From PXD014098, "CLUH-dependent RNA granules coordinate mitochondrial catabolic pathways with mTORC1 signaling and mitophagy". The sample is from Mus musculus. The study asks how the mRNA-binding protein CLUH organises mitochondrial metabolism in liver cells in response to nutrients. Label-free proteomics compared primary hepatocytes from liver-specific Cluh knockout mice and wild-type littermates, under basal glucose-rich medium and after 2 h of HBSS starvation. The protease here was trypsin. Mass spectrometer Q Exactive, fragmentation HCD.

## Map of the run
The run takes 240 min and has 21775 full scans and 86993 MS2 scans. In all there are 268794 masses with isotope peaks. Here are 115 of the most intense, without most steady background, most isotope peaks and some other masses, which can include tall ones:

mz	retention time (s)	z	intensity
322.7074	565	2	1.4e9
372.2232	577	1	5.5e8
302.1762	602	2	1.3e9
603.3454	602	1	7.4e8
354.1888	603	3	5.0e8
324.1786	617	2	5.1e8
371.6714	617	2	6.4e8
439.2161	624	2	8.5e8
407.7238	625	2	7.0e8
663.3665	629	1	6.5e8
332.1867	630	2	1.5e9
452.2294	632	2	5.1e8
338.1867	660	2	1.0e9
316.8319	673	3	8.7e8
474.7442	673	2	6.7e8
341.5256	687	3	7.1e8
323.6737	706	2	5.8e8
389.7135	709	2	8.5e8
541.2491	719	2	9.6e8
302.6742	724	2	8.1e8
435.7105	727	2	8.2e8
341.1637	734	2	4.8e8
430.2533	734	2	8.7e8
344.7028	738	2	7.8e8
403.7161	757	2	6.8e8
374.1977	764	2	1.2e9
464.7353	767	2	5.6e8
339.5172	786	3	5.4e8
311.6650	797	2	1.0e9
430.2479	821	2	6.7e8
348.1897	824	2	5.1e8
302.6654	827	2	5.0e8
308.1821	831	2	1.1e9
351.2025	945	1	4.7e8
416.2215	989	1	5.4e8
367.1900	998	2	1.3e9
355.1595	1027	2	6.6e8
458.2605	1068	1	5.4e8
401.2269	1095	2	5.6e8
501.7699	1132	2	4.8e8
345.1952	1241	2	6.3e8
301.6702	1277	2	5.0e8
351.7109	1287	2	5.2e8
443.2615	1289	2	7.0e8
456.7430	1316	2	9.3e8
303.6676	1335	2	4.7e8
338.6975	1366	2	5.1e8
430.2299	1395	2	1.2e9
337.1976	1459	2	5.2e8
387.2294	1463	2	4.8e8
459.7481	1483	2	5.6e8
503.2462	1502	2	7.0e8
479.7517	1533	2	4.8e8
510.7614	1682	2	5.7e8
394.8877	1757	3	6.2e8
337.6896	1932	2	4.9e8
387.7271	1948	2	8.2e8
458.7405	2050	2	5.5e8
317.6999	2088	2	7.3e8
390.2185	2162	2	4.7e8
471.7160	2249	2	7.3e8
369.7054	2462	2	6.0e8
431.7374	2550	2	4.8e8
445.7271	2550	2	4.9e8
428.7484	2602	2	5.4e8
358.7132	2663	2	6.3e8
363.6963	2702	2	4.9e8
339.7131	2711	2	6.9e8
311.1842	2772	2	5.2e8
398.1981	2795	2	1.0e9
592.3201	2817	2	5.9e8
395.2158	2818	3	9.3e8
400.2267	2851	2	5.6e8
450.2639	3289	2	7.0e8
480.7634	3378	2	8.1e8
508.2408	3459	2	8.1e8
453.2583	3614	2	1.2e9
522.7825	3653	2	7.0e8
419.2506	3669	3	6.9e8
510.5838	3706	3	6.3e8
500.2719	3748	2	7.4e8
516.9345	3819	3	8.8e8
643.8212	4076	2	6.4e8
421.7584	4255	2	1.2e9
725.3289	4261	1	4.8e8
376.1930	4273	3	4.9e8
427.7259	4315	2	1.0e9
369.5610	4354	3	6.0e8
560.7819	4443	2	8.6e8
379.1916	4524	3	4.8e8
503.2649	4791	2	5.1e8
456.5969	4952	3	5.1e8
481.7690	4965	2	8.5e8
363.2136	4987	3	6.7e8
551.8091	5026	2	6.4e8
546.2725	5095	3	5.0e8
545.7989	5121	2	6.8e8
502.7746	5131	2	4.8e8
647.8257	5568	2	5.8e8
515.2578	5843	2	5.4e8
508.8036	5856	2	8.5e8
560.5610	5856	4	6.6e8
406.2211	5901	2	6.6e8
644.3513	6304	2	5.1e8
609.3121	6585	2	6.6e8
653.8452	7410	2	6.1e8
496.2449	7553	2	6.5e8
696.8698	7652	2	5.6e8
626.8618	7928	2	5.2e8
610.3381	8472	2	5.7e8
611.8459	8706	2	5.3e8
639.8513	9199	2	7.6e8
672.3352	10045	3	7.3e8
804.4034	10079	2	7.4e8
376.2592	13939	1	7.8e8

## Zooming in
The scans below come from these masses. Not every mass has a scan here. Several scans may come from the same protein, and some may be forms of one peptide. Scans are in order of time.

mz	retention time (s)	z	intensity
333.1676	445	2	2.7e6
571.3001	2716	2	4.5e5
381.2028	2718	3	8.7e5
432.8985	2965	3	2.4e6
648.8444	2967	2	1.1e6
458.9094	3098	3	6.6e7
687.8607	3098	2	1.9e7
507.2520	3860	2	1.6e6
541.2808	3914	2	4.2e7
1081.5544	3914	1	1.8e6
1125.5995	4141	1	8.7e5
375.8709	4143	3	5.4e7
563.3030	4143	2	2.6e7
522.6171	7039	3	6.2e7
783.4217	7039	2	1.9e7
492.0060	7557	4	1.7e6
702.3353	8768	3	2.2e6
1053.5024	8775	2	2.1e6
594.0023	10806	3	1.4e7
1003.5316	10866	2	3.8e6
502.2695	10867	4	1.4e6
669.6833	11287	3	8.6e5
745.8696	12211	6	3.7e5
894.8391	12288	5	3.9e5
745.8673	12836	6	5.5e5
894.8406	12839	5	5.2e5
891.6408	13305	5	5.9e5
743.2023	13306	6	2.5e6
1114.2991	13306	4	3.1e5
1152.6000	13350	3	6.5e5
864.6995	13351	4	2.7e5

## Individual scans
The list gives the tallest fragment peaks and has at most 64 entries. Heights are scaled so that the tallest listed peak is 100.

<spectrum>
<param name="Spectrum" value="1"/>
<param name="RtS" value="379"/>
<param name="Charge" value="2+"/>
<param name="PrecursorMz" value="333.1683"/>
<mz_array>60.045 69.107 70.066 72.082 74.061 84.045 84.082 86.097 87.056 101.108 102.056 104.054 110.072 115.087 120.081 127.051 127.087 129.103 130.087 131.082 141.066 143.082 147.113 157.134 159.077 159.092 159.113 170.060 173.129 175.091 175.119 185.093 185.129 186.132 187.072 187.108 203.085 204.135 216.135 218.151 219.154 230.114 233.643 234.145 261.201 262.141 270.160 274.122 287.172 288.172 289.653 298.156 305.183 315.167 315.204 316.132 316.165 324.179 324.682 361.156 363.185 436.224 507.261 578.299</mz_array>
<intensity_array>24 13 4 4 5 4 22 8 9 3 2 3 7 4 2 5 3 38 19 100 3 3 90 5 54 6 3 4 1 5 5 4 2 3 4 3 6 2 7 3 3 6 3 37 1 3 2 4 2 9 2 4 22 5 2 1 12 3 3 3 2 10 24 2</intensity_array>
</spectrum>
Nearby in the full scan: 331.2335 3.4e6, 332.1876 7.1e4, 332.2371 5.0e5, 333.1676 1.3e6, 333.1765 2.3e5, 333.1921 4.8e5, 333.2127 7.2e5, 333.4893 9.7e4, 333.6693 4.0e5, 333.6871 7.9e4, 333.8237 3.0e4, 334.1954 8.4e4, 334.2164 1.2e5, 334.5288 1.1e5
Assignments:
147.113,y1 +K
234.145,y2 +S
305.183,y3 +A
436.224,y4 +M
507.261,y5 +A
578.299,y6 +A
289.653,y6++
159.077,b2 +SA
230.114,b3 +A
361.156,b4 +M
129.103,y1-H2O
130.087,y1-NH3
216.135,y2-H2O
287.172,y3-H2O
141.066,b2-H2O
60.045,a1
131.082,a2
115.087,internal AA-CO
143.082,internal AA
175.091,internal AM-CO
203.085,internal AM
274.122,internal AAM
84.082,immonium K-NH3
101.108,immonium K
104.054,immonium M
Candidates, best first:
- SAAMASK (0.98)

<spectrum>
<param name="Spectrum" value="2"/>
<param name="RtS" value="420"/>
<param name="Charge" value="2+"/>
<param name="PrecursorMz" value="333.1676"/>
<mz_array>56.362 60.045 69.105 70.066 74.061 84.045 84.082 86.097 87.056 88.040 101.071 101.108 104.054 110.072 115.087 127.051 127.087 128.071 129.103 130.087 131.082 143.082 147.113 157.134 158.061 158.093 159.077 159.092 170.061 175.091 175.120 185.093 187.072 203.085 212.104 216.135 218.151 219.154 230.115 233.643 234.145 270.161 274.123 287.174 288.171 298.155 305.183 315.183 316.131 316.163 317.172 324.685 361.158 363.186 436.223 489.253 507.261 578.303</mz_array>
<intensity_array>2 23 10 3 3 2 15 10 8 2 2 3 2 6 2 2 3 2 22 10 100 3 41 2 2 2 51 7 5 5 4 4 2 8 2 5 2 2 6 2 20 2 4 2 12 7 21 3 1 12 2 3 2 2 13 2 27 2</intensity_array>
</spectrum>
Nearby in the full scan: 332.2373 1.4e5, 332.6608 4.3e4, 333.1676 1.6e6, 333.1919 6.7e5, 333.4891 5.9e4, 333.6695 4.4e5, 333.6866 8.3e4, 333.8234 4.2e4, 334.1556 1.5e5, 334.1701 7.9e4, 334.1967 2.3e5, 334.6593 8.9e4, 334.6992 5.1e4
Same precursor as scan 1. The peaks in common include that scan's b3, b4, y1, y2, y3, y4, y5 and y6.
Assignments:
147.113,y1 +K
234.145,y2 +S
305.183,y3 +A
436.223,y4 +M
507.261,y5 +A
578.303,y6 +A
159.077,b2 +SA
230.115,b3 +A
361.158,b4 +M
129.103,y1-H2O
130.087,y1-NH3
216.135,y2-H2O
287.174,y3-H2O
489.253,y5-H2O
212.104,b3-H2O
60.045,a1
131.082,a2
115.087,internal AA-CO
143.082,internal AA
175.091,internal AM-CO
203.085,internal AM
274.123,internal AAM
84.082,immonium K-NH3
101.108,immonium K
104.054,immonium M
Candidates, best first:
- SAAMASK (0.99)

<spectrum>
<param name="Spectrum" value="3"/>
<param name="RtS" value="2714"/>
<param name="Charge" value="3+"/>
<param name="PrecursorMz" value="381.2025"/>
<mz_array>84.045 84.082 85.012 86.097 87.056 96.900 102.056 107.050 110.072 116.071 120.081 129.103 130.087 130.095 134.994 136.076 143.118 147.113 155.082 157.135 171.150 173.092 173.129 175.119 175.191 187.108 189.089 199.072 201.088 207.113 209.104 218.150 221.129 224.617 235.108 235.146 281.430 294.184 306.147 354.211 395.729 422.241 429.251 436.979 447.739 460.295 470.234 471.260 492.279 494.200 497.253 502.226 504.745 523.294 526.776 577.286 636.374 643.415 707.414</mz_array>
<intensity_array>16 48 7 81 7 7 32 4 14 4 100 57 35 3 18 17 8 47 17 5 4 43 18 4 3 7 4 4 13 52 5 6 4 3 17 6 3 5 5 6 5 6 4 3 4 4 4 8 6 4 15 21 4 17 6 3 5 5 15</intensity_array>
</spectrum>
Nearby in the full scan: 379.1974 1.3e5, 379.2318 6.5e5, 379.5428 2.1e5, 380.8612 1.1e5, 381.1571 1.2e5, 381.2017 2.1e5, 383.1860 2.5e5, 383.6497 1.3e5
Assignments:
147.113,y1 +K
422.241,y3 +M(ox)K
523.294,y4 +T
636.374,y5 +L
707.414,y6 +A
354.211,y6++
471.260,y8++ +SF
201.088,b2 +AE
129.103,y1-H2O
130.087,y1-NH3
643.415,y6-CH4SO
526.776,y9-H2O++
173.092,a2
207.113,internal SF-CO
235.108,internal SF
306.147,internal SFA
84.045,immonium E-H2O
84.082,immonium K-NH3
86.097,immonium L/I
102.056,immonium E
120.081,immonium F
Candidates, best first:
- AESFALTM(ox)KK (0.99)

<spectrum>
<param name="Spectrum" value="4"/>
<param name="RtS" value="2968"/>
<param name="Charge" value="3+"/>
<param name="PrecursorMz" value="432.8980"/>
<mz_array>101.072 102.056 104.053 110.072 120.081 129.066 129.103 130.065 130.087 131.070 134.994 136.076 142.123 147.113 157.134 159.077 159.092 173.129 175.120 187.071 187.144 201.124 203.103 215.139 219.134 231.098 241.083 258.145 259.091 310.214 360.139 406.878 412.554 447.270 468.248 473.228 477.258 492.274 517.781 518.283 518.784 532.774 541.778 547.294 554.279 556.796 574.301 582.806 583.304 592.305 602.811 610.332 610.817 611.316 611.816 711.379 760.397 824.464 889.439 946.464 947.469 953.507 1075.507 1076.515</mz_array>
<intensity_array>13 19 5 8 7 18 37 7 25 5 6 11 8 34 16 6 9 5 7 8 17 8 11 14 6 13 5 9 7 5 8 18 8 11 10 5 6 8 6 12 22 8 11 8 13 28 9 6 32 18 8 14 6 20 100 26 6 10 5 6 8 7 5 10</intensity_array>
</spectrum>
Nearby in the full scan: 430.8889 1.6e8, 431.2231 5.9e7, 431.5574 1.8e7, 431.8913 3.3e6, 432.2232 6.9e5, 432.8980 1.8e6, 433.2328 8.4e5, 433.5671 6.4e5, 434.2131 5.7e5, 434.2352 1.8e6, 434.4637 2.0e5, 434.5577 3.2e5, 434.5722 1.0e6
Assignments:
147.113,y1 +K
447.270,y4 +GRS
610.332,y5 +Y
711.379,y6 +T
824.464,y7 +I
953.507,y8 +E
477.258,y8++
541.778,y9++ +E
592.305,y10++ +T
215.139,b2 +LT
473.228,b4 +EE
129.103,y1-H2O
130.087,y1-NH3
468.248,y8-H2O++
532.774,y9-H2O++
889.439,b8-H2O
187.144,a2
360.139,internal TEE
102.056,immonium E
136.076,immonium Y
Candidates, best first:
- LTEEITYGRSK (0.99)

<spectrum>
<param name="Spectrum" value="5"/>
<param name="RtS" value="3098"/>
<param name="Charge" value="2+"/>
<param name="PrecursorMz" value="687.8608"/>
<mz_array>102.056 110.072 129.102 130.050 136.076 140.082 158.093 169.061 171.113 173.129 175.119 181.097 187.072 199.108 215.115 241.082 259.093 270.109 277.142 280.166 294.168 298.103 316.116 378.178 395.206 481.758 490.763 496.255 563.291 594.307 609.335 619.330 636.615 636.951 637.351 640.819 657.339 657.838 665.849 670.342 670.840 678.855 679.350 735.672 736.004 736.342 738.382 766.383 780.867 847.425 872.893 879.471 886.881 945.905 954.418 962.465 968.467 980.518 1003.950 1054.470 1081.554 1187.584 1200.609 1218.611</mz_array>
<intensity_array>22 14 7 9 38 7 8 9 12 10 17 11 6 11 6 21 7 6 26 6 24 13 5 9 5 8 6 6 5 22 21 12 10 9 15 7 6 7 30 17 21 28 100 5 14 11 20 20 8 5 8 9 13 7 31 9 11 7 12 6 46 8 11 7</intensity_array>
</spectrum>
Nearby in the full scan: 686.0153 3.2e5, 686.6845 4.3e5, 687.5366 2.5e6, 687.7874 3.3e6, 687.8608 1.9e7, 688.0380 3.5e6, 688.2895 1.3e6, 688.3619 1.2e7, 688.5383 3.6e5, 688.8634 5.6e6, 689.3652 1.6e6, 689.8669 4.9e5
Assignments:
175.119,y1 +R
395.206,y3 +YG
496.255,y4 +T
609.335,y5 +I
738.382,y6 +E
968.467,y8 +TE
1081.554,y9 +L
619.330,y10++ +R
294.168,b2 +HR
637.351,b5 +LTE
766.383,b6 +E
879.471,b7 +I
980.518,b8 +T
490.763,b8++
1200.609,b10 +YG
158.093,y1-NH3
215.115,y2-NH3
378.178,y3-NH3
277.142,b2-NH3
481.758,b8-H2O++
563.291,b9-H2O++
678.855,p-H2O++
679.350,p-NH3++
241.082,internal EE-H2O
259.093,internal EE
102.056,immonium E
110.072,immonium H
136.076,immonium Y
Candidates, best first:
- HRLTEEITYGR (0.99)

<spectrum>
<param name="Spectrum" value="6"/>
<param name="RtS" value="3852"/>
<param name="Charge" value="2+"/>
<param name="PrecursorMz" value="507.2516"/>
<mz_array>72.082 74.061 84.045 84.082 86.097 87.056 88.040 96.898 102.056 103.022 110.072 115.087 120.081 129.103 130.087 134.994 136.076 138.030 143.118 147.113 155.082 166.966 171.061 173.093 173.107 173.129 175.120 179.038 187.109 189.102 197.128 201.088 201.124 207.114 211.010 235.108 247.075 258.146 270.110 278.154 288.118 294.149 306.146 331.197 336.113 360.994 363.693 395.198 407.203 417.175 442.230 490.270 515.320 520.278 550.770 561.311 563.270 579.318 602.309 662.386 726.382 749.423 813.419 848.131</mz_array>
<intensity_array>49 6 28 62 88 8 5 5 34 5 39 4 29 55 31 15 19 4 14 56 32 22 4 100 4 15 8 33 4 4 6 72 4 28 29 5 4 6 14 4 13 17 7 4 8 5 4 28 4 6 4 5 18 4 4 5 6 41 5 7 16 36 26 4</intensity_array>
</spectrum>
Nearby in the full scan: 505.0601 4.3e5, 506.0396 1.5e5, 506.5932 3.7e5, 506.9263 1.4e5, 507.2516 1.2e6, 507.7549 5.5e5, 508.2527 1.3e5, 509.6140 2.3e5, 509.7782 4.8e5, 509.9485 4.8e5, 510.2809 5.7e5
Compared with scan 3, the neutral mass is about 128.10 Da lighter. The peaks in common include that scan's b2 and y1. Shifted by that mass: scan 3's y3 to 294.149 (y2 here), y4 to 395.198 (y3 here), y6 to 579.318 (y5 here).
Assignments:
147.113,y1 +K
294.149,y2 +M(ox)
395.198,y3 +T
579.318,y5 +AL
726.382,y6 +F
363.693,y6++
813.419,y7 +S
201.088,b2 +AE
288.118,b3 +S
129.103,y1-H2O
130.087,y1-NH3
331.197,y3-CH4SO
490.270,y4-H2O
515.320,y5-CH4SO
561.311,y5-H2O
662.386,y6-CH4SO
749.423,y7-CH4SO
270.110,b3-H2O
417.175,b4-H2O
173.093,a2
207.114,internal SF-CO
235.108,internal SF
306.146,internal SFA
74.061,immonium T
84.045,immonium E-H2O
84.082,immonium K-NH3
86.097,immonium L/I
102.056,immonium E
120.081,immonium F
Candidates, best first:
- AESFALTM(ox)K (0.99)

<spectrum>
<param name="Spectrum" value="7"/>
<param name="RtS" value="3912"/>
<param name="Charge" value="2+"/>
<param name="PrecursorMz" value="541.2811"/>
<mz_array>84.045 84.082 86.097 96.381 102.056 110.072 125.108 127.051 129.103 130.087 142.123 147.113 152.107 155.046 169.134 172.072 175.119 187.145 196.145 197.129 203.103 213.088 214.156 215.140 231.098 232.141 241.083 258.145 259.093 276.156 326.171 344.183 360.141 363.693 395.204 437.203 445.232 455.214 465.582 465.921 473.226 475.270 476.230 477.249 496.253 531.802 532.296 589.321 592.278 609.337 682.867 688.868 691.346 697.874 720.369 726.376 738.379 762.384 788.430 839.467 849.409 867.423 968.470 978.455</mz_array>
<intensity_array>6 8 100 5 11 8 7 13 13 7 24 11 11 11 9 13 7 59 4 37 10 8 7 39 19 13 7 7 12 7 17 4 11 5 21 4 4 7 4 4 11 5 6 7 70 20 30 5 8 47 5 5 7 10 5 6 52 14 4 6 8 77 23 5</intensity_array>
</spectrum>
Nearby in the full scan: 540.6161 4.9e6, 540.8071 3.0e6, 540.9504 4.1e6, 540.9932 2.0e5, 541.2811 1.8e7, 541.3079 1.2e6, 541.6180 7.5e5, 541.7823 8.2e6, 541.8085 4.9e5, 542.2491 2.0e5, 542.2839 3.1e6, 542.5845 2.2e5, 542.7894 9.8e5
Against scan 4, this peptide measures about 215.12 Da lighter. The peaks in common include scan 4's b2 and b4. Shifted by that mass: that scan's y4 to 232.141 (y2 here), y5 to 395.204 (y3 here), y6 to 496.253 (y4 here), y7 to 609.337 (y5 here), y8 to 738.379 (y6 here).
Assignments:
175.119,y1 +R
232.141,y2 +G
395.204,y3 +Y
496.253,y4 +T
609.337,y5 +I
738.379,y6 +E
867.423,y7 +E
968.470,y8 +T
215.140,b2 +LT
344.183,b3 +E
473.226,b4 +E
720.369,y6-H2O
849.409,y7-H2O
476.230,y8-NH3++
197.129,b2-H2O
326.171,b3-H2O
455.214,b4-H2O
187.145,a2
445.232,a4
203.103,internal TE-CO
213.088,internal TE-H2O
231.098,internal TE
241.083,internal EE-H2O
259.093,internal EE
360.141,internal TEE
84.045,immonium E-H2O
86.097,immonium L/I
102.056,immonium E
Candidates, best first:
- LTEEITYGR (0.99)

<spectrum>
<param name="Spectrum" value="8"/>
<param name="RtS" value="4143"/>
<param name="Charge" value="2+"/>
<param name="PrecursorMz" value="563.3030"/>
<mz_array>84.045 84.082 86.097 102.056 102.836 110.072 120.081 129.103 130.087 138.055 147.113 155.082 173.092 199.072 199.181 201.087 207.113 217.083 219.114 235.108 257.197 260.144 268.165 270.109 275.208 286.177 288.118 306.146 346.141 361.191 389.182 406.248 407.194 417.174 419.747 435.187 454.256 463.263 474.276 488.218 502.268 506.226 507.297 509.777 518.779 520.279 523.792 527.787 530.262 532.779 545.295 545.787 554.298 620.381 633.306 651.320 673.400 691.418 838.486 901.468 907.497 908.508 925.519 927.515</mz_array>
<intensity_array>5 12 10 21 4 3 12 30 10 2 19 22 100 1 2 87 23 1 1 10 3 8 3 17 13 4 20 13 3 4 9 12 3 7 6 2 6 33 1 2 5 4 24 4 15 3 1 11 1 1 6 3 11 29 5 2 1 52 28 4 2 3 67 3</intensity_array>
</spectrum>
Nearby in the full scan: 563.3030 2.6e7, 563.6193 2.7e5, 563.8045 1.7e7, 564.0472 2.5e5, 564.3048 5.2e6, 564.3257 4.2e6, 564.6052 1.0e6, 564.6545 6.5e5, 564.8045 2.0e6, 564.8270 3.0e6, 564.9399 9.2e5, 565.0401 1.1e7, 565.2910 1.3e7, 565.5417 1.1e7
Relative to scan 3, this peptide measures about 15.99 Da lighter. Shared peaks include that scan's b2 and y1. Shifted by that mass, divided by the ion's charge: that scan's y3 to 406.248, y4 to 507.297, y5 to 620.381, y6 to 691.418, y8++ to 463.263.
Assignments:
147.113,y1 +K
275.208,y2 +K
406.248,y3 +M
507.297,y4 +T
620.381,y5 +L
691.418,y6 +A
838.486,y7 +F
419.747,y7++
925.519,y8 +S
463.263,y8++
527.787,y9++ +E
201.087,b2 +AE
288.118,b3 +S
435.187,b4 +F
506.226,b5 +A
129.103,y1-H2O
130.087,y1-NH3
257.197,y2-H2O
454.256,y8-H2O++
518.779,y9-H2O++
270.109,b3-H2O
417.174,b4-H2O
488.218,b5-H2O
173.092,a2
407.194,a4
554.298,p-H2O++
199.072,internal ES-H2O
207.113,internal SF-CO
217.083,internal ES
219.114,internal FA
235.108,internal SF
260.144,internal MK
268.165,internal ALT-H2O
286.177,internal ALT
306.146,internal SFA
361.191,internal TMK
474.276,internal LTMK
84.045,immonium E-H2O
84.082,immonium K-NH3
86.097,immonium L/I
102.056,immonium E
120.081,immonium F
Candidates, best first:
- AESFALTMKK (0.99)

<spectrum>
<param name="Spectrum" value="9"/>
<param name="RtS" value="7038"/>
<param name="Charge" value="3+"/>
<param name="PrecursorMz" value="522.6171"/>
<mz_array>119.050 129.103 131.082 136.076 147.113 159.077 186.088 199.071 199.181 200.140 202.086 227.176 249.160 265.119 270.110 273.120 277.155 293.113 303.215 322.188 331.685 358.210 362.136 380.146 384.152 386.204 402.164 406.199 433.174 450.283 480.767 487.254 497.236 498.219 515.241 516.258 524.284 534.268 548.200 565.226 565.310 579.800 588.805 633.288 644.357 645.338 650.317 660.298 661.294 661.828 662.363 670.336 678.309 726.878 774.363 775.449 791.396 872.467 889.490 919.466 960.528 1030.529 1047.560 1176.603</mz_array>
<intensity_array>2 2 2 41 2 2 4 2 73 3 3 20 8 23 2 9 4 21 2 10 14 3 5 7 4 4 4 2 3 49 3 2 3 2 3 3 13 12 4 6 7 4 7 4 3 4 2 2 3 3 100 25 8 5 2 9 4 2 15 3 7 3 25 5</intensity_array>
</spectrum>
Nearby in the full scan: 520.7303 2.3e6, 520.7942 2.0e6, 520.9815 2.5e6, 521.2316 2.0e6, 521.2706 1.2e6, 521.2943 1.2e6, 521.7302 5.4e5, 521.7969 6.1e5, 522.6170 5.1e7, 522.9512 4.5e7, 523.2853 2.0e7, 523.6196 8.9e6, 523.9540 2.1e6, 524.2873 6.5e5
Assignments:
147.113,y1 +K
303.215,y2 +R
450.283,y3 +F
565.310,y4 +D
662.363,y5 +P
331.685,y5++
775.449,y6 +I
889.490,y7 +N
960.528,y8 +A
480.767,y8++
1047.560,y9 +S
524.284,y9++
1176.603,y10 +E
588.805,y10++
670.336,y11++ +Y
726.878,y12++ +L
227.176,b2 +LL
791.396,b7
129.103,y1-H2O
644.357,y5-H2O
645.338,y5-NH3
872.467,y7-NH3
1030.529,y9-NH3
579.800,y10-H2O++
661.828,y11-NH3++
774.363,b7-NH3
199.181,a2
131.082,internal SA-CO
159.077,internal SA
186.088,internal AN
249.160,internal LY-CO
265.119,internal YE-CO
273.120,internal SAN
277.155,internal LY
293.113,internal YE
362.136,internal YES-H2O
380.146,internal YES
386.204,internal SANI
402.164,internal ESAN
406.199,internal LYE
516.258,internal PDFR
136.076,immonium Y
Candidates, best first:
- LLYESANIPDFRK (0.99)

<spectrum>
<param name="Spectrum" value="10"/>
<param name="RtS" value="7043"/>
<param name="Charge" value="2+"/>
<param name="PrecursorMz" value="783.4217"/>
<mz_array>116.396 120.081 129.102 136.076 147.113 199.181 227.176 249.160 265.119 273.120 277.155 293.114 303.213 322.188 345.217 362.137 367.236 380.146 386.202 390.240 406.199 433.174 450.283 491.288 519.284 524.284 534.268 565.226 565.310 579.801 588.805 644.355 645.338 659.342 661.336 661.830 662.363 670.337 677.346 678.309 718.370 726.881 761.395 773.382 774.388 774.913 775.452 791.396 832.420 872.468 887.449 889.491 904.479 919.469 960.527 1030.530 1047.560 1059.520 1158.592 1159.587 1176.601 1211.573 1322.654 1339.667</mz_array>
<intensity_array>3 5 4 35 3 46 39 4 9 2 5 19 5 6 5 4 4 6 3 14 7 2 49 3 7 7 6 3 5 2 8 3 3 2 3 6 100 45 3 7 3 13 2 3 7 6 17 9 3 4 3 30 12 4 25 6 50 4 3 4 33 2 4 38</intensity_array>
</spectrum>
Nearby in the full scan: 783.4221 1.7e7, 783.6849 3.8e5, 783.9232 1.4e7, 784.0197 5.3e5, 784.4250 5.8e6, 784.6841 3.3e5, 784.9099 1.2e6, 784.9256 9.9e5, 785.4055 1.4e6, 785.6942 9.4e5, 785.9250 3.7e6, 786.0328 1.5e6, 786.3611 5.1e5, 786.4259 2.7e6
The same neutral mass as scan 9, in a different charge state and at about the same time. Recurring here: scan 9's y7, y8, y9, y9++, y10, y10++, y11++ and y12++.
Assignments:
147.113,y1 +K
303.213,y2 +R
450.283,y3 +F
565.310,y4 +D
662.363,y5 +P
775.452,y6 +I
889.491,y7 +N
960.527,y8 +A
1047.560,y9 +S
524.284,y9++
1176.601,y10 +E
588.805,y10++
1339.667,y11 +Y
670.337,y11++
726.881,y12++ +L
227.176,b2 +LL
390.240,b3 +Y
519.284,b4 +E
677.346,b6 +SA
791.396,b7 +N
904.479,b8 +I
129.102,y1-H2O
644.355,y5-H2O
645.338,y5-NH3
872.468,y7-NH3
1030.530,y9-NH3
1158.592,y10-H2O
1159.587,y10-NH3
579.801,y10-H2O++
661.336,y11-H2O++
661.830,y11-NH3++
718.370,y12-NH3++
659.342,b6-H2O
773.382,b7-H2O
887.449,b8-NH3
199.181,a2
491.288,a4
774.913,p-NH3++
249.160,internal LY-CO
265.119,internal YE-CO
273.120,internal SAN
277.155,internal LY
293.114,internal YE
362.137,internal YES-H2O
380.146,internal YES
386.202,internal SANI
406.199,internal LYE
120.081,immonium F
136.076,immonium Y
Candidates, best first:
- LLYESANIPDFRK (0.99)

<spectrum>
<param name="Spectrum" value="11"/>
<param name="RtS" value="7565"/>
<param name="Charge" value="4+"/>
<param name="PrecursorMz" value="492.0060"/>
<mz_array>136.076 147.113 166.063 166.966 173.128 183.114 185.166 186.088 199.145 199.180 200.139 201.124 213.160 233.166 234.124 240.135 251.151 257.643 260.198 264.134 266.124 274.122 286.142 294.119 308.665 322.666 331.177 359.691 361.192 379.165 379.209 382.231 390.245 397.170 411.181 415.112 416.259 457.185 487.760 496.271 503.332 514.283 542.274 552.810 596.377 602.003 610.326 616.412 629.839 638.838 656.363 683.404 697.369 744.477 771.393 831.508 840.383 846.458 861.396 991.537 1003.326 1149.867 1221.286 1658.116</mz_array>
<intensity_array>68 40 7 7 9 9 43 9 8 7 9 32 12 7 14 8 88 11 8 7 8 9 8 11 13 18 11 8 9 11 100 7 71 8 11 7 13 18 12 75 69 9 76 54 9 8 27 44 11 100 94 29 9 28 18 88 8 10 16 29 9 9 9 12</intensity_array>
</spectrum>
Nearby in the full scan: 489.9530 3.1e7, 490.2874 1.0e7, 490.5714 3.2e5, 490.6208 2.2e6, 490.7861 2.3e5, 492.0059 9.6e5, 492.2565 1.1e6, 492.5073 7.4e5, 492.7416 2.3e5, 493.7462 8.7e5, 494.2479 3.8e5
Assignments:
147.113,y1 +K
390.245,y3 +SR
503.332,y4 +L
616.412,y5 +L
744.477,y6 +Q
831.508,y7 +S
416.259,y7++
991.537,y8 +C(cam)
496.271,y8++
552.810,y9++ +L
610.326,y10++ +D
638.838,y11++ +G
251.151,b2 +IH
379.209,b3 +Q
542.274,b4 +Y
861.396,b7 +FGD
487.760,y8-NH3++
629.839,y11-H2O++
173.128,internal LS-CO
183.114,internal LS-H2O
201.124,internal LS
266.124,internal HQ
274.122,internal LC(cam)
286.142,internal GDL
136.076,immonium Y
Candidates, best first:
- IHQYFGDLC(cam)SQLLSRK (0.99)

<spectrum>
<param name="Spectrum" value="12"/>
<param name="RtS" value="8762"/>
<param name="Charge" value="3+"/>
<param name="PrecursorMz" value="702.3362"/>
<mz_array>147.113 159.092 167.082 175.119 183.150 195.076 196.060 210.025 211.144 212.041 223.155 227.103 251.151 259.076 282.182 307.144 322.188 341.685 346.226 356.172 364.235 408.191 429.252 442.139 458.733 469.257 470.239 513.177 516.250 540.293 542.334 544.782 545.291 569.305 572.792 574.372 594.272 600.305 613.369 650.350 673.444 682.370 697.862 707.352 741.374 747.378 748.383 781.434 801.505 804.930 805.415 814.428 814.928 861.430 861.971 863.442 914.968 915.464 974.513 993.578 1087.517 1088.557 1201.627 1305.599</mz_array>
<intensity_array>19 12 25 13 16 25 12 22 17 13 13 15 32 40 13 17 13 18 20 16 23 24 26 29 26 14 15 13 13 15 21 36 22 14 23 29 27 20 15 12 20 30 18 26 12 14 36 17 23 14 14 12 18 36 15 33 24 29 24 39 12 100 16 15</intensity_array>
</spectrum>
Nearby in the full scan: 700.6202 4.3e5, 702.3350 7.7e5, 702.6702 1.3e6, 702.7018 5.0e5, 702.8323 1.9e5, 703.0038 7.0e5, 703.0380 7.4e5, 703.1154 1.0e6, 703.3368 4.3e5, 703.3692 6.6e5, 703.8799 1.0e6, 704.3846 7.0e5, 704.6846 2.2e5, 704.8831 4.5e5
Assignments:
147.113,y1 +K
307.144,y2 +C(cam)
408.191,y3 +T
594.272,y4 +W
707.352,y5 +L
863.442,y7 +GV
1088.557,y9 +PQ
544.782,y9++
1201.627,y10 +L
814.428,y14++
914.968,y16++ +NS
805.415,y14-H2O++
259.076,b2-H2O
322.188,internal AHL
356.172,internal FAH
469.257,internal FAHL
159.092,immonium W
814.928,y14++ 13C
915.464,y16++ 13C
Candidates, best first:
- EM(ox)NSAFAHLPQGVLWTC(cam)K (0.99)

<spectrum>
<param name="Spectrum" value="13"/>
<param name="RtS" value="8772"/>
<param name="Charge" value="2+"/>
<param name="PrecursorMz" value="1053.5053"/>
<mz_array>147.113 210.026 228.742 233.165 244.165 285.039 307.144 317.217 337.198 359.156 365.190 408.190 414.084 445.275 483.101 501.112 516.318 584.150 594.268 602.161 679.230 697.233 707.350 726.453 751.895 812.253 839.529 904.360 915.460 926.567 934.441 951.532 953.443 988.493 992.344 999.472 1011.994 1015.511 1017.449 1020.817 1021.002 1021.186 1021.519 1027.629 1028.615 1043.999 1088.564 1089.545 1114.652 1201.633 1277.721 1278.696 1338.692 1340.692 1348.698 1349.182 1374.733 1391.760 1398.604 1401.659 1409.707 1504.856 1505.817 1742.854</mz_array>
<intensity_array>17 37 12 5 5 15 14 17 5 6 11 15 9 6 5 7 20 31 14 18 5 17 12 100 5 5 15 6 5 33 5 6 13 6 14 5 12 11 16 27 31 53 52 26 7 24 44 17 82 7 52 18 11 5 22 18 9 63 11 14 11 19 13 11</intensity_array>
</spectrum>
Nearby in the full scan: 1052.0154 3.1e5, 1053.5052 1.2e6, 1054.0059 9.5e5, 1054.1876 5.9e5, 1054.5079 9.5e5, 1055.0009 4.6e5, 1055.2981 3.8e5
Assignments:
147.113,y1 +K
307.144,y2 +C(cam)
408.190,y3 +T
594.268,y4 +W
707.350,y5 +L
1088.564,y9
1201.633,y10 +L
1338.692,y11 +H
988.493,y17++
904.360,b8
1017.449,b9 +L
679.230,b6-NH3
953.443,b9-CH4SO
1021.002,p-CH4SO++
1043.999,p-H2O++
Candidates, best first:
- EM(ox)NSAFAHLPQGVLWTC(cam)K at M+1 (0.98)

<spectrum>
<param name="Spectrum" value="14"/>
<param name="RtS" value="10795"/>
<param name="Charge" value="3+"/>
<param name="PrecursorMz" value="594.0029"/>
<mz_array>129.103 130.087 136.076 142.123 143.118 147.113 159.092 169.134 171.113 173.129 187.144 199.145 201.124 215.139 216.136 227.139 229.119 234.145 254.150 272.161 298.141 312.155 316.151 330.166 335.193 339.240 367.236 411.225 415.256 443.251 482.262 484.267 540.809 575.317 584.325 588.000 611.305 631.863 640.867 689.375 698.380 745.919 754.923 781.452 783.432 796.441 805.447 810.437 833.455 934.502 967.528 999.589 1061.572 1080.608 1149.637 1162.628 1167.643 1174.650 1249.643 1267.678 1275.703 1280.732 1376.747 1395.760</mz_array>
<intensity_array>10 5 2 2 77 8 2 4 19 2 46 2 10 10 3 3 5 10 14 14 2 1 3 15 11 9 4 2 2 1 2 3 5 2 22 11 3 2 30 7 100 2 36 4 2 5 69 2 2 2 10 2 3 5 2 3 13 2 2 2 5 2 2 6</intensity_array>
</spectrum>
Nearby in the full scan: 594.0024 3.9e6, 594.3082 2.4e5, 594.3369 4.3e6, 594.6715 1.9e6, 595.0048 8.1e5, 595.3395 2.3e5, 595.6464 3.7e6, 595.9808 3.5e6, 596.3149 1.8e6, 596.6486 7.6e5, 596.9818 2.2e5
Assignments: -
Candidates, best first: not identified

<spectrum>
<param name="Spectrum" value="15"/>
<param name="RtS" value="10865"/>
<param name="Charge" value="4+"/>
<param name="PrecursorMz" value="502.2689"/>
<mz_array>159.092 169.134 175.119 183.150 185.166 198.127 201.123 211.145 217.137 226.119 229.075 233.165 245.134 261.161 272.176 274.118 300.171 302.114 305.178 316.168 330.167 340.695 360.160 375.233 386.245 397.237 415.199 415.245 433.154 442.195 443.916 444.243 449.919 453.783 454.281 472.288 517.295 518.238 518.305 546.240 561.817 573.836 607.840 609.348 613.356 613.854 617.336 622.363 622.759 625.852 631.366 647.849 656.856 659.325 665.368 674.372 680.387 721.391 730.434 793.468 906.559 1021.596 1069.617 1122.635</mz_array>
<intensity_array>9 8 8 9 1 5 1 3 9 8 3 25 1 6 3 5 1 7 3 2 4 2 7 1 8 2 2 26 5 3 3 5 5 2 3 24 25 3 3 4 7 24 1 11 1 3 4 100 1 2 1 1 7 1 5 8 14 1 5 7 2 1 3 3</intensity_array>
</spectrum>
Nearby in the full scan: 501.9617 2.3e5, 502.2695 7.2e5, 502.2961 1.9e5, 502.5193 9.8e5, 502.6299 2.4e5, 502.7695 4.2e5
Assignments:
175.119,y1 +R
375.233,y3 +SI
472.288,y4 +P
609.348,y5 +H
305.178,y5++
680.387,y6 +A
340.695,y6++
793.468,y7 +L
397.237,y7++
906.559,y8 +L
453.783,y8++
1021.596,y9 +D
1122.635,y10 +T
561.817,y10++
625.852,y11++ +Q
674.372,y12++ +P
449.919,y12+++
245.134,b2 +IM
360.160,b3 +D
546.240,b4 +W
659.325,b5 +L
454.281,y4-H2O
617.336,y11-NH3++
665.368,y12-H2O++
217.137,a2
330.167,internal TDL
415.199,internal DWL
433.154,internal MDW
442.195,internal PQTD
159.092,immonium W
Candidates, best first:
- IMDWLPQTDLLAHPSIR (0.99)

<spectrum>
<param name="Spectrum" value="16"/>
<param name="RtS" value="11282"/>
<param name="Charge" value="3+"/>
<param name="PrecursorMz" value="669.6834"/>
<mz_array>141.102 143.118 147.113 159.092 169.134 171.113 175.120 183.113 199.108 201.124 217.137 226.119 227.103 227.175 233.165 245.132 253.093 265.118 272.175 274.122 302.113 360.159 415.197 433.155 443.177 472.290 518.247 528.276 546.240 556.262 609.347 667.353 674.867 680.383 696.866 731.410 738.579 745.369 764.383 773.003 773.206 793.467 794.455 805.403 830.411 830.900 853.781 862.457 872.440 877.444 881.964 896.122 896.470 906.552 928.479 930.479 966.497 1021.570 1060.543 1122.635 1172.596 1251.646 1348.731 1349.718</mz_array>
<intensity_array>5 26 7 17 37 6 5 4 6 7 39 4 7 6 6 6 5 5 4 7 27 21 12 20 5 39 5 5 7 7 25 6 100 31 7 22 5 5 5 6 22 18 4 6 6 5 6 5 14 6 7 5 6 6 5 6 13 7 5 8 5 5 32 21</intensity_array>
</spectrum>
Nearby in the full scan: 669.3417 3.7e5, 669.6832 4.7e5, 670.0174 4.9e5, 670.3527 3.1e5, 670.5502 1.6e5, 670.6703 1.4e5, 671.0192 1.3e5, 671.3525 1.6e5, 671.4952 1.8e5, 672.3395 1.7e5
Against scan 15, the neutral mass is about 0.98 Da heavier. Shared peaks include scan 15's b4, y1, y4, y5, y6, y7, y8 and y10. Moved by the same mass, divided by the ion's charge: that scan's y12++ to 674.867.
Assignments:
175.120,y1 +R
472.290,y4 +PSI
609.347,y5 +H
680.383,y6 +A
793.467,y7 +L
906.552,y8 +L
1021.570,y9 +D
1122.635,y10 +T
1348.731,y12 +PQ(deam)
674.867,y12++
731.410,y13++ +L
881.964,y15++ +DW
245.132,b2 +IM
360.159,b3 +D
546.240,b4 +W
217.137,a2
518.247,a4
183.113,internal SI-H2O
199.108,internal PQ(deam)-CO
201.124,internal SI
227.103,internal PQ(deam)
227.175,internal LL
274.122,internal DW-CO
302.113,internal DW
415.197,internal DWL
433.155,internal MDW
443.177,internal PQ(deam)TD
556.262,internal PQ(deam)TDL
159.092,immonium W
Candidates, best first:
- IMDWLPQ(deam)TDLLAHPSIR (0.95)

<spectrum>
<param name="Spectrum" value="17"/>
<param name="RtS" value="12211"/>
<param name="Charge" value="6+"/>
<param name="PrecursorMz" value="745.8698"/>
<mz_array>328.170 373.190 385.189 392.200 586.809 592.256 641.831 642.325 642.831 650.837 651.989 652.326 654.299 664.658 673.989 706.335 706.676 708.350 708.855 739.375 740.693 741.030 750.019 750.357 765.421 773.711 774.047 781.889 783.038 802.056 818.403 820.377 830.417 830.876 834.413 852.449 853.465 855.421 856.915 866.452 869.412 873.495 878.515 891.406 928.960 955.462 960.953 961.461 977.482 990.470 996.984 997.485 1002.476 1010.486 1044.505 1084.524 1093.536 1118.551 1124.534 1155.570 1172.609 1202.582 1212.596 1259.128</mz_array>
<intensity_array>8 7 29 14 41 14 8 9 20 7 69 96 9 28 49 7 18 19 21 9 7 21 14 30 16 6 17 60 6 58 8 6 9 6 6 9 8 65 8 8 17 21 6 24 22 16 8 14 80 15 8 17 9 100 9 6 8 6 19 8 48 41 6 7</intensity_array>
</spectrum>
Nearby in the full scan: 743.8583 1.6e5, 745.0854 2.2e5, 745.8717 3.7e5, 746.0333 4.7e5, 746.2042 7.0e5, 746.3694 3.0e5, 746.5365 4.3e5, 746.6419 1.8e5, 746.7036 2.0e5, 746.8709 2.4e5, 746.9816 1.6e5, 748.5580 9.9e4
Assignments:
1172.609,y10
586.809,y10++
650.837,y11++ +Q
708.350,y12++ +D
781.889,y13++ +F
855.421,y14++ +F
928.960,y15++ +F
977.482,y16++ +P
651.989,y16+++
1044.505,b10
960.953,b18++
1010.486,b19++ +V
673.989,b19+++
706.335,b20+++ +P
1124.534,b21++ +M
750.019,b21+++
783.038,b22+++ +V
1202.582,b23++ +G
802.056,b23+++
1259.128,b24++ +I
1155.570,y10-NH3
641.831,y11-H2O++
642.325,y11-NH3++
328.170,internal VPM
385.189,internal GVPM
392.200,internal PFF
652.326,y16+++ 13C
708.855,y12++ 13C
750.357,b21+++ 13C
961.461,b18++ 13C
Candidates, best first:
- LFVTHGGMNSVM(ox)EAVHHGVPMVGIPFFFDQPENMVRVEAK (0.60)
- LFVTHGGM(ox)NSVMEAVHHGVPMVGIPFFFDQPENMVRVEAK (0.25)

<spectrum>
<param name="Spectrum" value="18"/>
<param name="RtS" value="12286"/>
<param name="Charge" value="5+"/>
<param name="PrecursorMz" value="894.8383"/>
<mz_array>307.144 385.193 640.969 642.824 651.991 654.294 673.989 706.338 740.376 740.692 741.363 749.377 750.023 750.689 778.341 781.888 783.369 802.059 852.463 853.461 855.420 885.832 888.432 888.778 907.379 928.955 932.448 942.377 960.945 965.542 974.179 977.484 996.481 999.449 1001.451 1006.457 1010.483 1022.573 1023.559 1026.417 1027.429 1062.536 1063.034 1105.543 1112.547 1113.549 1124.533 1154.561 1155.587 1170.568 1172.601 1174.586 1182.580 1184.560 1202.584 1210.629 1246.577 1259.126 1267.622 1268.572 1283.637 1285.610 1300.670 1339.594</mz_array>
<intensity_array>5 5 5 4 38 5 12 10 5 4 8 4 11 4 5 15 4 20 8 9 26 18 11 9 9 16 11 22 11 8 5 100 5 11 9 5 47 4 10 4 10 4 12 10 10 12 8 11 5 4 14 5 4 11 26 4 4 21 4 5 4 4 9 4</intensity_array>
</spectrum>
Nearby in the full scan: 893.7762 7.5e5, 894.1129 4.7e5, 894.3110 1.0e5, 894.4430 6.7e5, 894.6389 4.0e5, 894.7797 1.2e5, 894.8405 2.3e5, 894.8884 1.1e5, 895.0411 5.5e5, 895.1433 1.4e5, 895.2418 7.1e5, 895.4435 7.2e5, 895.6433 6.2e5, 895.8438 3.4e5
Assignments:
1172.601,y10
1300.670,y11 +Q
781.888,y13++ +FD
855.420,y14++ +F
928.955,y15++ +F
977.484,y16++ +P
651.991,y16+++
1062.536,y18++ +GI
932.448,b17++
960.945,b18++ +G
640.969,b18+++
1010.483,b19++ +V
673.989,b19+++
706.338,b20+++ +P
1124.533,b21++ +M
750.023,b21+++
1202.584,b23++ +VG
802.059,b23+++
1259.126,b24++ +I
1155.587,y10-NH3
1283.637,y11-NH3
385.193,internal GVPM
654.294,internal PFFFD
Candidates, best first:
- LFVTHGGMNSVM(ox)EAVHHGVPMVGIPFFFDQPENMVRVEAK (0.45)
- LFVTHGGM(ox)NSVMEAVHHGVPMVGIPFFFDQPENMVRVEAK (0.45)

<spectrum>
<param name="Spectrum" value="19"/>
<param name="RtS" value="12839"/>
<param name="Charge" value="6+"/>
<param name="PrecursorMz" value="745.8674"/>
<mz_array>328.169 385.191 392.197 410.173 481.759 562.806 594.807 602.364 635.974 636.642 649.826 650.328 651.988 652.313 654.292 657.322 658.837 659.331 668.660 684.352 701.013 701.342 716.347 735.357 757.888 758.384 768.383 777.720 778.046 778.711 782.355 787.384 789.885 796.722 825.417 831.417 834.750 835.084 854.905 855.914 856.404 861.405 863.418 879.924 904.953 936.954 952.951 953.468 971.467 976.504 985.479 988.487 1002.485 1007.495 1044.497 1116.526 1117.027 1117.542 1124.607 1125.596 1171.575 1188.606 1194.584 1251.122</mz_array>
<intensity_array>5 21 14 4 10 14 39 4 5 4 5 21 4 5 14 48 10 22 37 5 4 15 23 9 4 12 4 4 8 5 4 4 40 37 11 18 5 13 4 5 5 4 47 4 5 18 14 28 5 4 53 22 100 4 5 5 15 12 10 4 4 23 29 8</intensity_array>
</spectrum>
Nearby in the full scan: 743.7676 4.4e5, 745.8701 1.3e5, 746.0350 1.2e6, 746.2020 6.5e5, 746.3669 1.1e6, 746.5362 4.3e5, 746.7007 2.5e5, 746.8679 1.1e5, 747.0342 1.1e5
Assignments:
602.364,y5
481.759,y8++ +NM(ox)V
1188.606,y10 +PE
594.807,y10++
658.837,y11++ +Q
716.347,y12++ +D
789.885,y13++ +F
863.418,y14++ +F
936.954,y15++ +F
985.479,y16++ +P
657.322,y16+++
1044.497,b10
787.384,b15++
855.914,b16++ +H
952.951,b18++ +HG
1002.485,b19++ +V
668.660,b19+++
701.013,b20+++ +P
1116.526,b21++ +M
777.720,b22+++ +V
1194.584,b23++ +G
796.722,b23+++
1251.122,b24++ +I
1124.607,y10-CH4SO
1171.575,y10-NH3
562.806,y10-CH4SO++
649.826,y11-H2O++
650.328,y11-NH3++
684.352,y12-CH4SO++
757.888,y13-CH4SO++
831.417,y14-CH4SO++
854.905,y14-NH3++
904.953,y15-CH4SO++
825.417,b8-H2O
328.169,internal VPM
385.191,internal GVPM
392.197,internal PFF
410.173,internal FFD
654.292,internal PFFFD
782.355,internal PFFFDQ
Candidates, best first:
- LFVTHGGMNSVMEAVHHGVPMVGIPFFFDQPENM(ox)VRVEAK (0.90)

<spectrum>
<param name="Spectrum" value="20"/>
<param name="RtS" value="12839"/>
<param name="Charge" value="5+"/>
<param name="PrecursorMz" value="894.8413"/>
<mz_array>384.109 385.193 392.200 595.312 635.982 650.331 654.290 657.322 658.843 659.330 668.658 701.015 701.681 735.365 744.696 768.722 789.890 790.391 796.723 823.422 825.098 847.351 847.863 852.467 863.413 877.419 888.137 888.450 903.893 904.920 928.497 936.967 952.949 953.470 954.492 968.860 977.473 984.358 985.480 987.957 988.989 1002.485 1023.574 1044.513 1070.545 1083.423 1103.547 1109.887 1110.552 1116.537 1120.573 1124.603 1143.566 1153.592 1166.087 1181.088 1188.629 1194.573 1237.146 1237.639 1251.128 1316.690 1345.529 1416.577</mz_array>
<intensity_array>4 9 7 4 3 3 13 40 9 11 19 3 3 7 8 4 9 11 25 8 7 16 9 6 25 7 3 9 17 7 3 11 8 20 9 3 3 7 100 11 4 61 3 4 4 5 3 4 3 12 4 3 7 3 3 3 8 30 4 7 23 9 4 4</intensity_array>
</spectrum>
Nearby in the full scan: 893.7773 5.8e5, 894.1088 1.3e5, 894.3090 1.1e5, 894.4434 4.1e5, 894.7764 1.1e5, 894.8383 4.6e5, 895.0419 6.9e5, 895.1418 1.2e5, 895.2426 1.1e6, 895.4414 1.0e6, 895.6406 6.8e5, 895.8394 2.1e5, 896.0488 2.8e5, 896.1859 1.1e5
The same neutral mass as scan 19, in a different charge state and at about the same time. Recurring here: scan 19's b24++, y10, y11++, y13++, y14++, y15++, y16++ and y16+++.
Assignments:
1188.629,y10
1316.690,y11 +Q
658.843,y11++
789.890,y13++ +FD
863.413,y14++ +F
936.967,y15++ +F
985.480,y16++ +P
657.322,y16+++
1070.545,y18++ +GI
1109.887,y29+++
1044.513,b10
1143.566,b11 +V
952.949,b18++
1002.485,b19++ +V
668.658,b19+++
701.015,b20+++ +P
1116.537,b21++ +M
744.696,b21+++
1166.087,b22++ +V
1194.573,b23++ +G
796.723,b23+++
1251.128,b24++ +I
650.331,y11-NH3++
385.193,internal GVPM
392.200,internal PFF
790.391,y13++ 13C
Candidates, best first:
- LFVTHGGMNSVMEAVHHGVPMVGIPFFFDQPENM(ox)VRVEAK (0.90)

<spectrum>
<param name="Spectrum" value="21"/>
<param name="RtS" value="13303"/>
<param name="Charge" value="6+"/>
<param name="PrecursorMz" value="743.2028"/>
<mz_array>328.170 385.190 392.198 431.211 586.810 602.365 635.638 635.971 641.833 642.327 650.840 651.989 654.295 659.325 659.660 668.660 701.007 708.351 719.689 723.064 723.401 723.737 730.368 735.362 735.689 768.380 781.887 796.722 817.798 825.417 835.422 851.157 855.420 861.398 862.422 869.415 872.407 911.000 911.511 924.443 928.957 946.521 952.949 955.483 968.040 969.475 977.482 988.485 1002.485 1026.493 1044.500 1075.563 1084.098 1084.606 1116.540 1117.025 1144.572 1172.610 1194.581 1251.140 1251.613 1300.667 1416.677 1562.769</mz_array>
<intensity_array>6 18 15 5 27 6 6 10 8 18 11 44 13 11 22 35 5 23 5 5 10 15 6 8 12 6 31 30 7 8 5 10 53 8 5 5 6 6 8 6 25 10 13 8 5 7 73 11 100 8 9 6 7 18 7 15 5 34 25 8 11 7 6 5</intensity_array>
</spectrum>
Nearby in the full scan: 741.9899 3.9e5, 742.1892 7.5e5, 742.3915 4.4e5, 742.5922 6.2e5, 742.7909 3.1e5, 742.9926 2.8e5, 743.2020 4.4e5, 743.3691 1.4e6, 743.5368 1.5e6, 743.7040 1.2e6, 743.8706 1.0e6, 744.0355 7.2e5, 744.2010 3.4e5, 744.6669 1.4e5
Compared with scan 19, this peptide measures about 15.99 Da lighter. Recurring here: scan 19's b19++, b19+++, b20+++, b21++, b23++, b23+++, b24++ and y5. Shifted by that mass, divided by the ion's charge: scan 19's y10 to 1172.610, y10++ to 586.810, y11++ to 650.840, y12++ to 708.351, y13++ to 781.887.
Assignments:
602.365,y5
946.521,y8 +NMV
1075.563,y9 +E
1172.610,y10 +P
586.810,y10++
1300.667,y11 +Q
650.840,y11++
708.351,y12++ +D
1562.769,y13 +F
781.887,y13++
855.420,y14++ +F
928.957,y15++ +F
977.482,y16++ +P
651.989,y16+++
1044.500,b10
924.443,b17++
952.949,b18++ +G
635.638,b18+++
1002.485,b19++ +V
668.660,b19+++
701.007,b20+++ +P
1116.540,b21++ +M
1194.581,b23++ +VG
796.722,b23+++
1251.140,b24++ +I
641.833,y11-H2O++
642.327,y11-NH3++
825.417,b8-H2O
1026.493,b10-H2O
328.170,internal VPM
385.190,internal GVPM
392.198,internal PFF
654.295,internal PFFFD
635.971,b18+++ 13C
Candidates, best first:
- LFVTHGGMNSVMEAVHHGVPMVGIPFFFDQPENMVRVEAK (0.90)

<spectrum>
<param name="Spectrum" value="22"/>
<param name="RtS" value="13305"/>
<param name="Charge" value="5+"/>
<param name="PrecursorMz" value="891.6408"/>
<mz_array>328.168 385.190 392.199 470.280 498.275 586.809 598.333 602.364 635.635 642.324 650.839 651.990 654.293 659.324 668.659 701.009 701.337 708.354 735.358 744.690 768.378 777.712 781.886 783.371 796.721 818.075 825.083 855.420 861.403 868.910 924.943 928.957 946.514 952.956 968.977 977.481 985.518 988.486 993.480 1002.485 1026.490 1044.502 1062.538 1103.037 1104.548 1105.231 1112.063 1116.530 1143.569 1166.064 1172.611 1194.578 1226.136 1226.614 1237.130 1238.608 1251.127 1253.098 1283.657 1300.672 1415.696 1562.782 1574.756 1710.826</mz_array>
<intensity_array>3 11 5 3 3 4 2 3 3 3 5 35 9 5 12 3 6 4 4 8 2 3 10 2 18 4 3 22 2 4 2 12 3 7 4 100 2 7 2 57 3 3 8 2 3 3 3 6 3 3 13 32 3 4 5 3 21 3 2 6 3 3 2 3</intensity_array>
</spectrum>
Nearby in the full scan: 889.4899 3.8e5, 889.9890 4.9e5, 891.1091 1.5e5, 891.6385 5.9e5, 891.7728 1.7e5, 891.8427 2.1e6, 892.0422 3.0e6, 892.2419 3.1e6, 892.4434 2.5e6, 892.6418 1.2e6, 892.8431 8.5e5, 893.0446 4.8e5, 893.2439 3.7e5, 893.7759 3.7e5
The same neutral mass as scan 21, in a different charge state and at about the same time. Shared peaks include that scan's y11++, y12++, y13, y13++, y14++, y15++, y16++ and y16+++.
Assignments:
602.364,y5
946.514,y8 +NMV
1172.611,y10 +PE
586.809,y10++
1300.672,y11 +Q
650.839,y11++
1415.696,y12 +D
708.354,y12++
1562.782,y13 +F
781.886,y13++
855.420,y14++ +F
928.957,y15++ +F
977.481,y16++ +P
651.990,y16+++
1062.538,y18++ +GI
1112.063,y19++ +V
1104.548,y29+++
598.333,b5
1044.502,b10
1143.569,b11 +V
1710.826,b16
952.956,b18++ +HG
635.635,b18+++
1002.485,b19++ +V
668.659,b19+++
701.009,b20+++ +P
1116.530,b21++ +M
744.690,b21+++
1166.064,b22++ +V
777.712,b22+++
1194.578,b23++ +G
796.721,b23+++
1251.127,b24++ +I
1283.657,y11-NH3
642.324,y11-NH3++
968.977,y16-NH3++
1026.490,b10-H2O
993.480,b19-H2O++
328.168,internal VPM
385.190,internal GVPM
392.199,internal PFF
498.275,internal PMVGI
654.293,internal PFFFD
701.337,b20+++ 13C
Candidates, best first:
- LFVTHGGMNSVMEAVHHGVPMVGIPFFFDQPENMVRVEAK (0.90)

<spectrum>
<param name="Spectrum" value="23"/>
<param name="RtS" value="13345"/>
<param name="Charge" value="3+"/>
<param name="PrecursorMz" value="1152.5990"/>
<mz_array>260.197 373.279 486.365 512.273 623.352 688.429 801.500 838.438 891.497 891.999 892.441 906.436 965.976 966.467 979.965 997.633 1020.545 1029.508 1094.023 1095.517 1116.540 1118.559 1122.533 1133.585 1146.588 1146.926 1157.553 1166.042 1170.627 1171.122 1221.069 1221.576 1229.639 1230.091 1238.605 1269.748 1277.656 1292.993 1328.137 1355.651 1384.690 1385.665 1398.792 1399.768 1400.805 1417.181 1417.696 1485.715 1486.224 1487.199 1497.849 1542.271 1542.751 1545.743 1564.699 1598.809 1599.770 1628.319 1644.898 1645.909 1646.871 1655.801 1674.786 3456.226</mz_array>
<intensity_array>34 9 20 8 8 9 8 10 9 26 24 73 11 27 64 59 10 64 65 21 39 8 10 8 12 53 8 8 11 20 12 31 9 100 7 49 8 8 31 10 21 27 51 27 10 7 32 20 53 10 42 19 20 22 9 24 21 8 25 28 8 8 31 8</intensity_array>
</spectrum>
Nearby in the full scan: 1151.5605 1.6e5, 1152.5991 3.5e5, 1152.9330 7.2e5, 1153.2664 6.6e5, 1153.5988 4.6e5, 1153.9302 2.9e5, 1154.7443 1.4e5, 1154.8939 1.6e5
Assignments:
260.197,y2 +LK
373.279,y3 +L
486.365,y4 +L
688.429,y6 +SD
801.500,y7 +L
997.633,y9 +PV
1269.748,y12 +GSQ
1398.792,y13 +E
1497.849,y14 +V
1644.898,y15 +F
891.497,y16++ +H
1170.627,y21++
623.352,b5
838.438,b7 +SQ
1116.540,b9 +YD
1417.696,b12 +STI
1545.743,b13 +Q
1674.786,b14 +E
906.436,b15++ +H
979.965,b16++ +F
1029.508,b17++ +V
1094.023,b18++ +E
1122.533,b19++ +G
1166.042,b20++ +S
1230.091,b21++ +Q
1328.137,b23++ +PV
1384.690,b24++ +L
1485.715,b26++ +SD
1542.271,b27++ +L
1598.809,b28++ +L
1157.553,b20-NH3++
1221.069,b21-H2O++
1221.576,b21-NH3++
1146.588,p-H2O+++
1146.926,p-NH3+++
512.273,internal PVLSD
1171.122,y21++ 13C
1486.224,b26++ 13C
1645.909,y15 13C
Candidates, best first:
- (pyro)-QREILSQYDSTIQEHFVEGSQPVLSDLLLK (0.99)

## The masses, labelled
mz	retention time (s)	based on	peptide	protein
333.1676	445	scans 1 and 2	SAAMASK	Ugt3a2
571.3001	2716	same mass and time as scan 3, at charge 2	AESFALTM(ox)KK	Ugt3a2
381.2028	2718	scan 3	AESFALTM(ox)KK	Ugt3a2
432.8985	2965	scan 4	LTEEITYGRSK	Ugt3a2
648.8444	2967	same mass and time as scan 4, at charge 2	LTEEITYGRSK	Ugt3a2
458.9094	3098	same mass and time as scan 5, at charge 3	HRLTEEITYGR	Ugt3a2
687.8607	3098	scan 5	HRLTEEITYGR	Ugt3a2
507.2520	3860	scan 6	AESFALTM(ox)K	Ugt3a2
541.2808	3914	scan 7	LTEEITYGR	Ugt3a2
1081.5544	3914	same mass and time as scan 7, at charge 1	LTEEITYGR	Ugt3a2
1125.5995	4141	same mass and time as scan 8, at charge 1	AESFALTMKK	Ugt3a2
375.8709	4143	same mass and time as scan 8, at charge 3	AESFALTMKK	Ugt3a2
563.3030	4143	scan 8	AESFALTMKK	Ugt3a2
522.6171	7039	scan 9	LLYESANIPDFRK	Ugt3a2
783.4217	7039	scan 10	LLYESANIPDFRK	Ugt3a2
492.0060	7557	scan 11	IHQYFGDLC(cam)SQLLSRK	Ugt3a2
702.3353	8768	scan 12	EM(ox)NSAFAHLPQGVLWTC(cam)K	Ugt3a2 (or a close relative)
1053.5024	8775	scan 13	EM(ox)NSAFAHLPQGVLWTC(cam)K at M+1	Ugt3a2 (or a close relative)
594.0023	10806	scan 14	unassigned	-
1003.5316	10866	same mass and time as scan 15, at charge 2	IMDWLPQTDLLAHPSIR	Ugt3a2
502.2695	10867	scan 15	IMDWLPQTDLLAHPSIR	Ugt3a2
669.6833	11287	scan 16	IMDWLPQ(deam)TDLLAHPSIR	Ugt3a2
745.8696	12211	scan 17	LFVTHGGMNSVM(ox)EAVHHGVPMVGIPFFFDQPENMVRVEAK (site uncertain)	Ugt3a2
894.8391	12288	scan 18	LFVTHGGMNSVM(ox)EAVHHGVPMVGIPFFFDQPENMVRVEAK (site uncertain)	Ugt3a2
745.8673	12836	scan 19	LFVTHGGMNSVMEAVHHGVPMVGIPFFFDQPENM(ox)VRVEAK	Ugt3a2
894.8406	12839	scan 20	LFVTHGGMNSVMEAVHHGVPMVGIPFFFDQPENM(ox)VRVEAK	Ugt3a2
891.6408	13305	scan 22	LFVTHGGMNSVMEAVHHGVPMVGIPFFFDQPENMVRVEAK	Ugt3a2
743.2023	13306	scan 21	LFVTHGGMNSVMEAVHHGVPMVGIPFFFDQPENMVRVEAK	Ugt3a2
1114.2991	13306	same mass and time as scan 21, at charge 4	LFVTHGGMNSVMEAVHHGVPMVGIPFFFDQPENMVRVEAK	Ugt3a2
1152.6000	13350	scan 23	(pyro)-QREILSQYDSTIQEHFVEGSQPVLSDLLLK	Ugt3a2
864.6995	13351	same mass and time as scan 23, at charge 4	(pyro)-QREILSQYDSTIQEHFVEGSQPVLSDLLLK	Ugt3a2

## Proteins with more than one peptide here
- Scans 1, 2, 3, 4, 5, 6, 7, 8, 9, 10, 11, 12, 13, 15, 16, 17, 18, 19, 20, 21, 22 and 23: 12 peptides of UDP-glucuronosyltransferase 3A2 (Ugt3a2, Q8JZZ0). These scans cover residues 56-68, 93-105, 112-127, 214-243, 315-332, 348-404, 417-426 and 435-441 of its 523 residues. 1 of the peptides could also come from a close relative.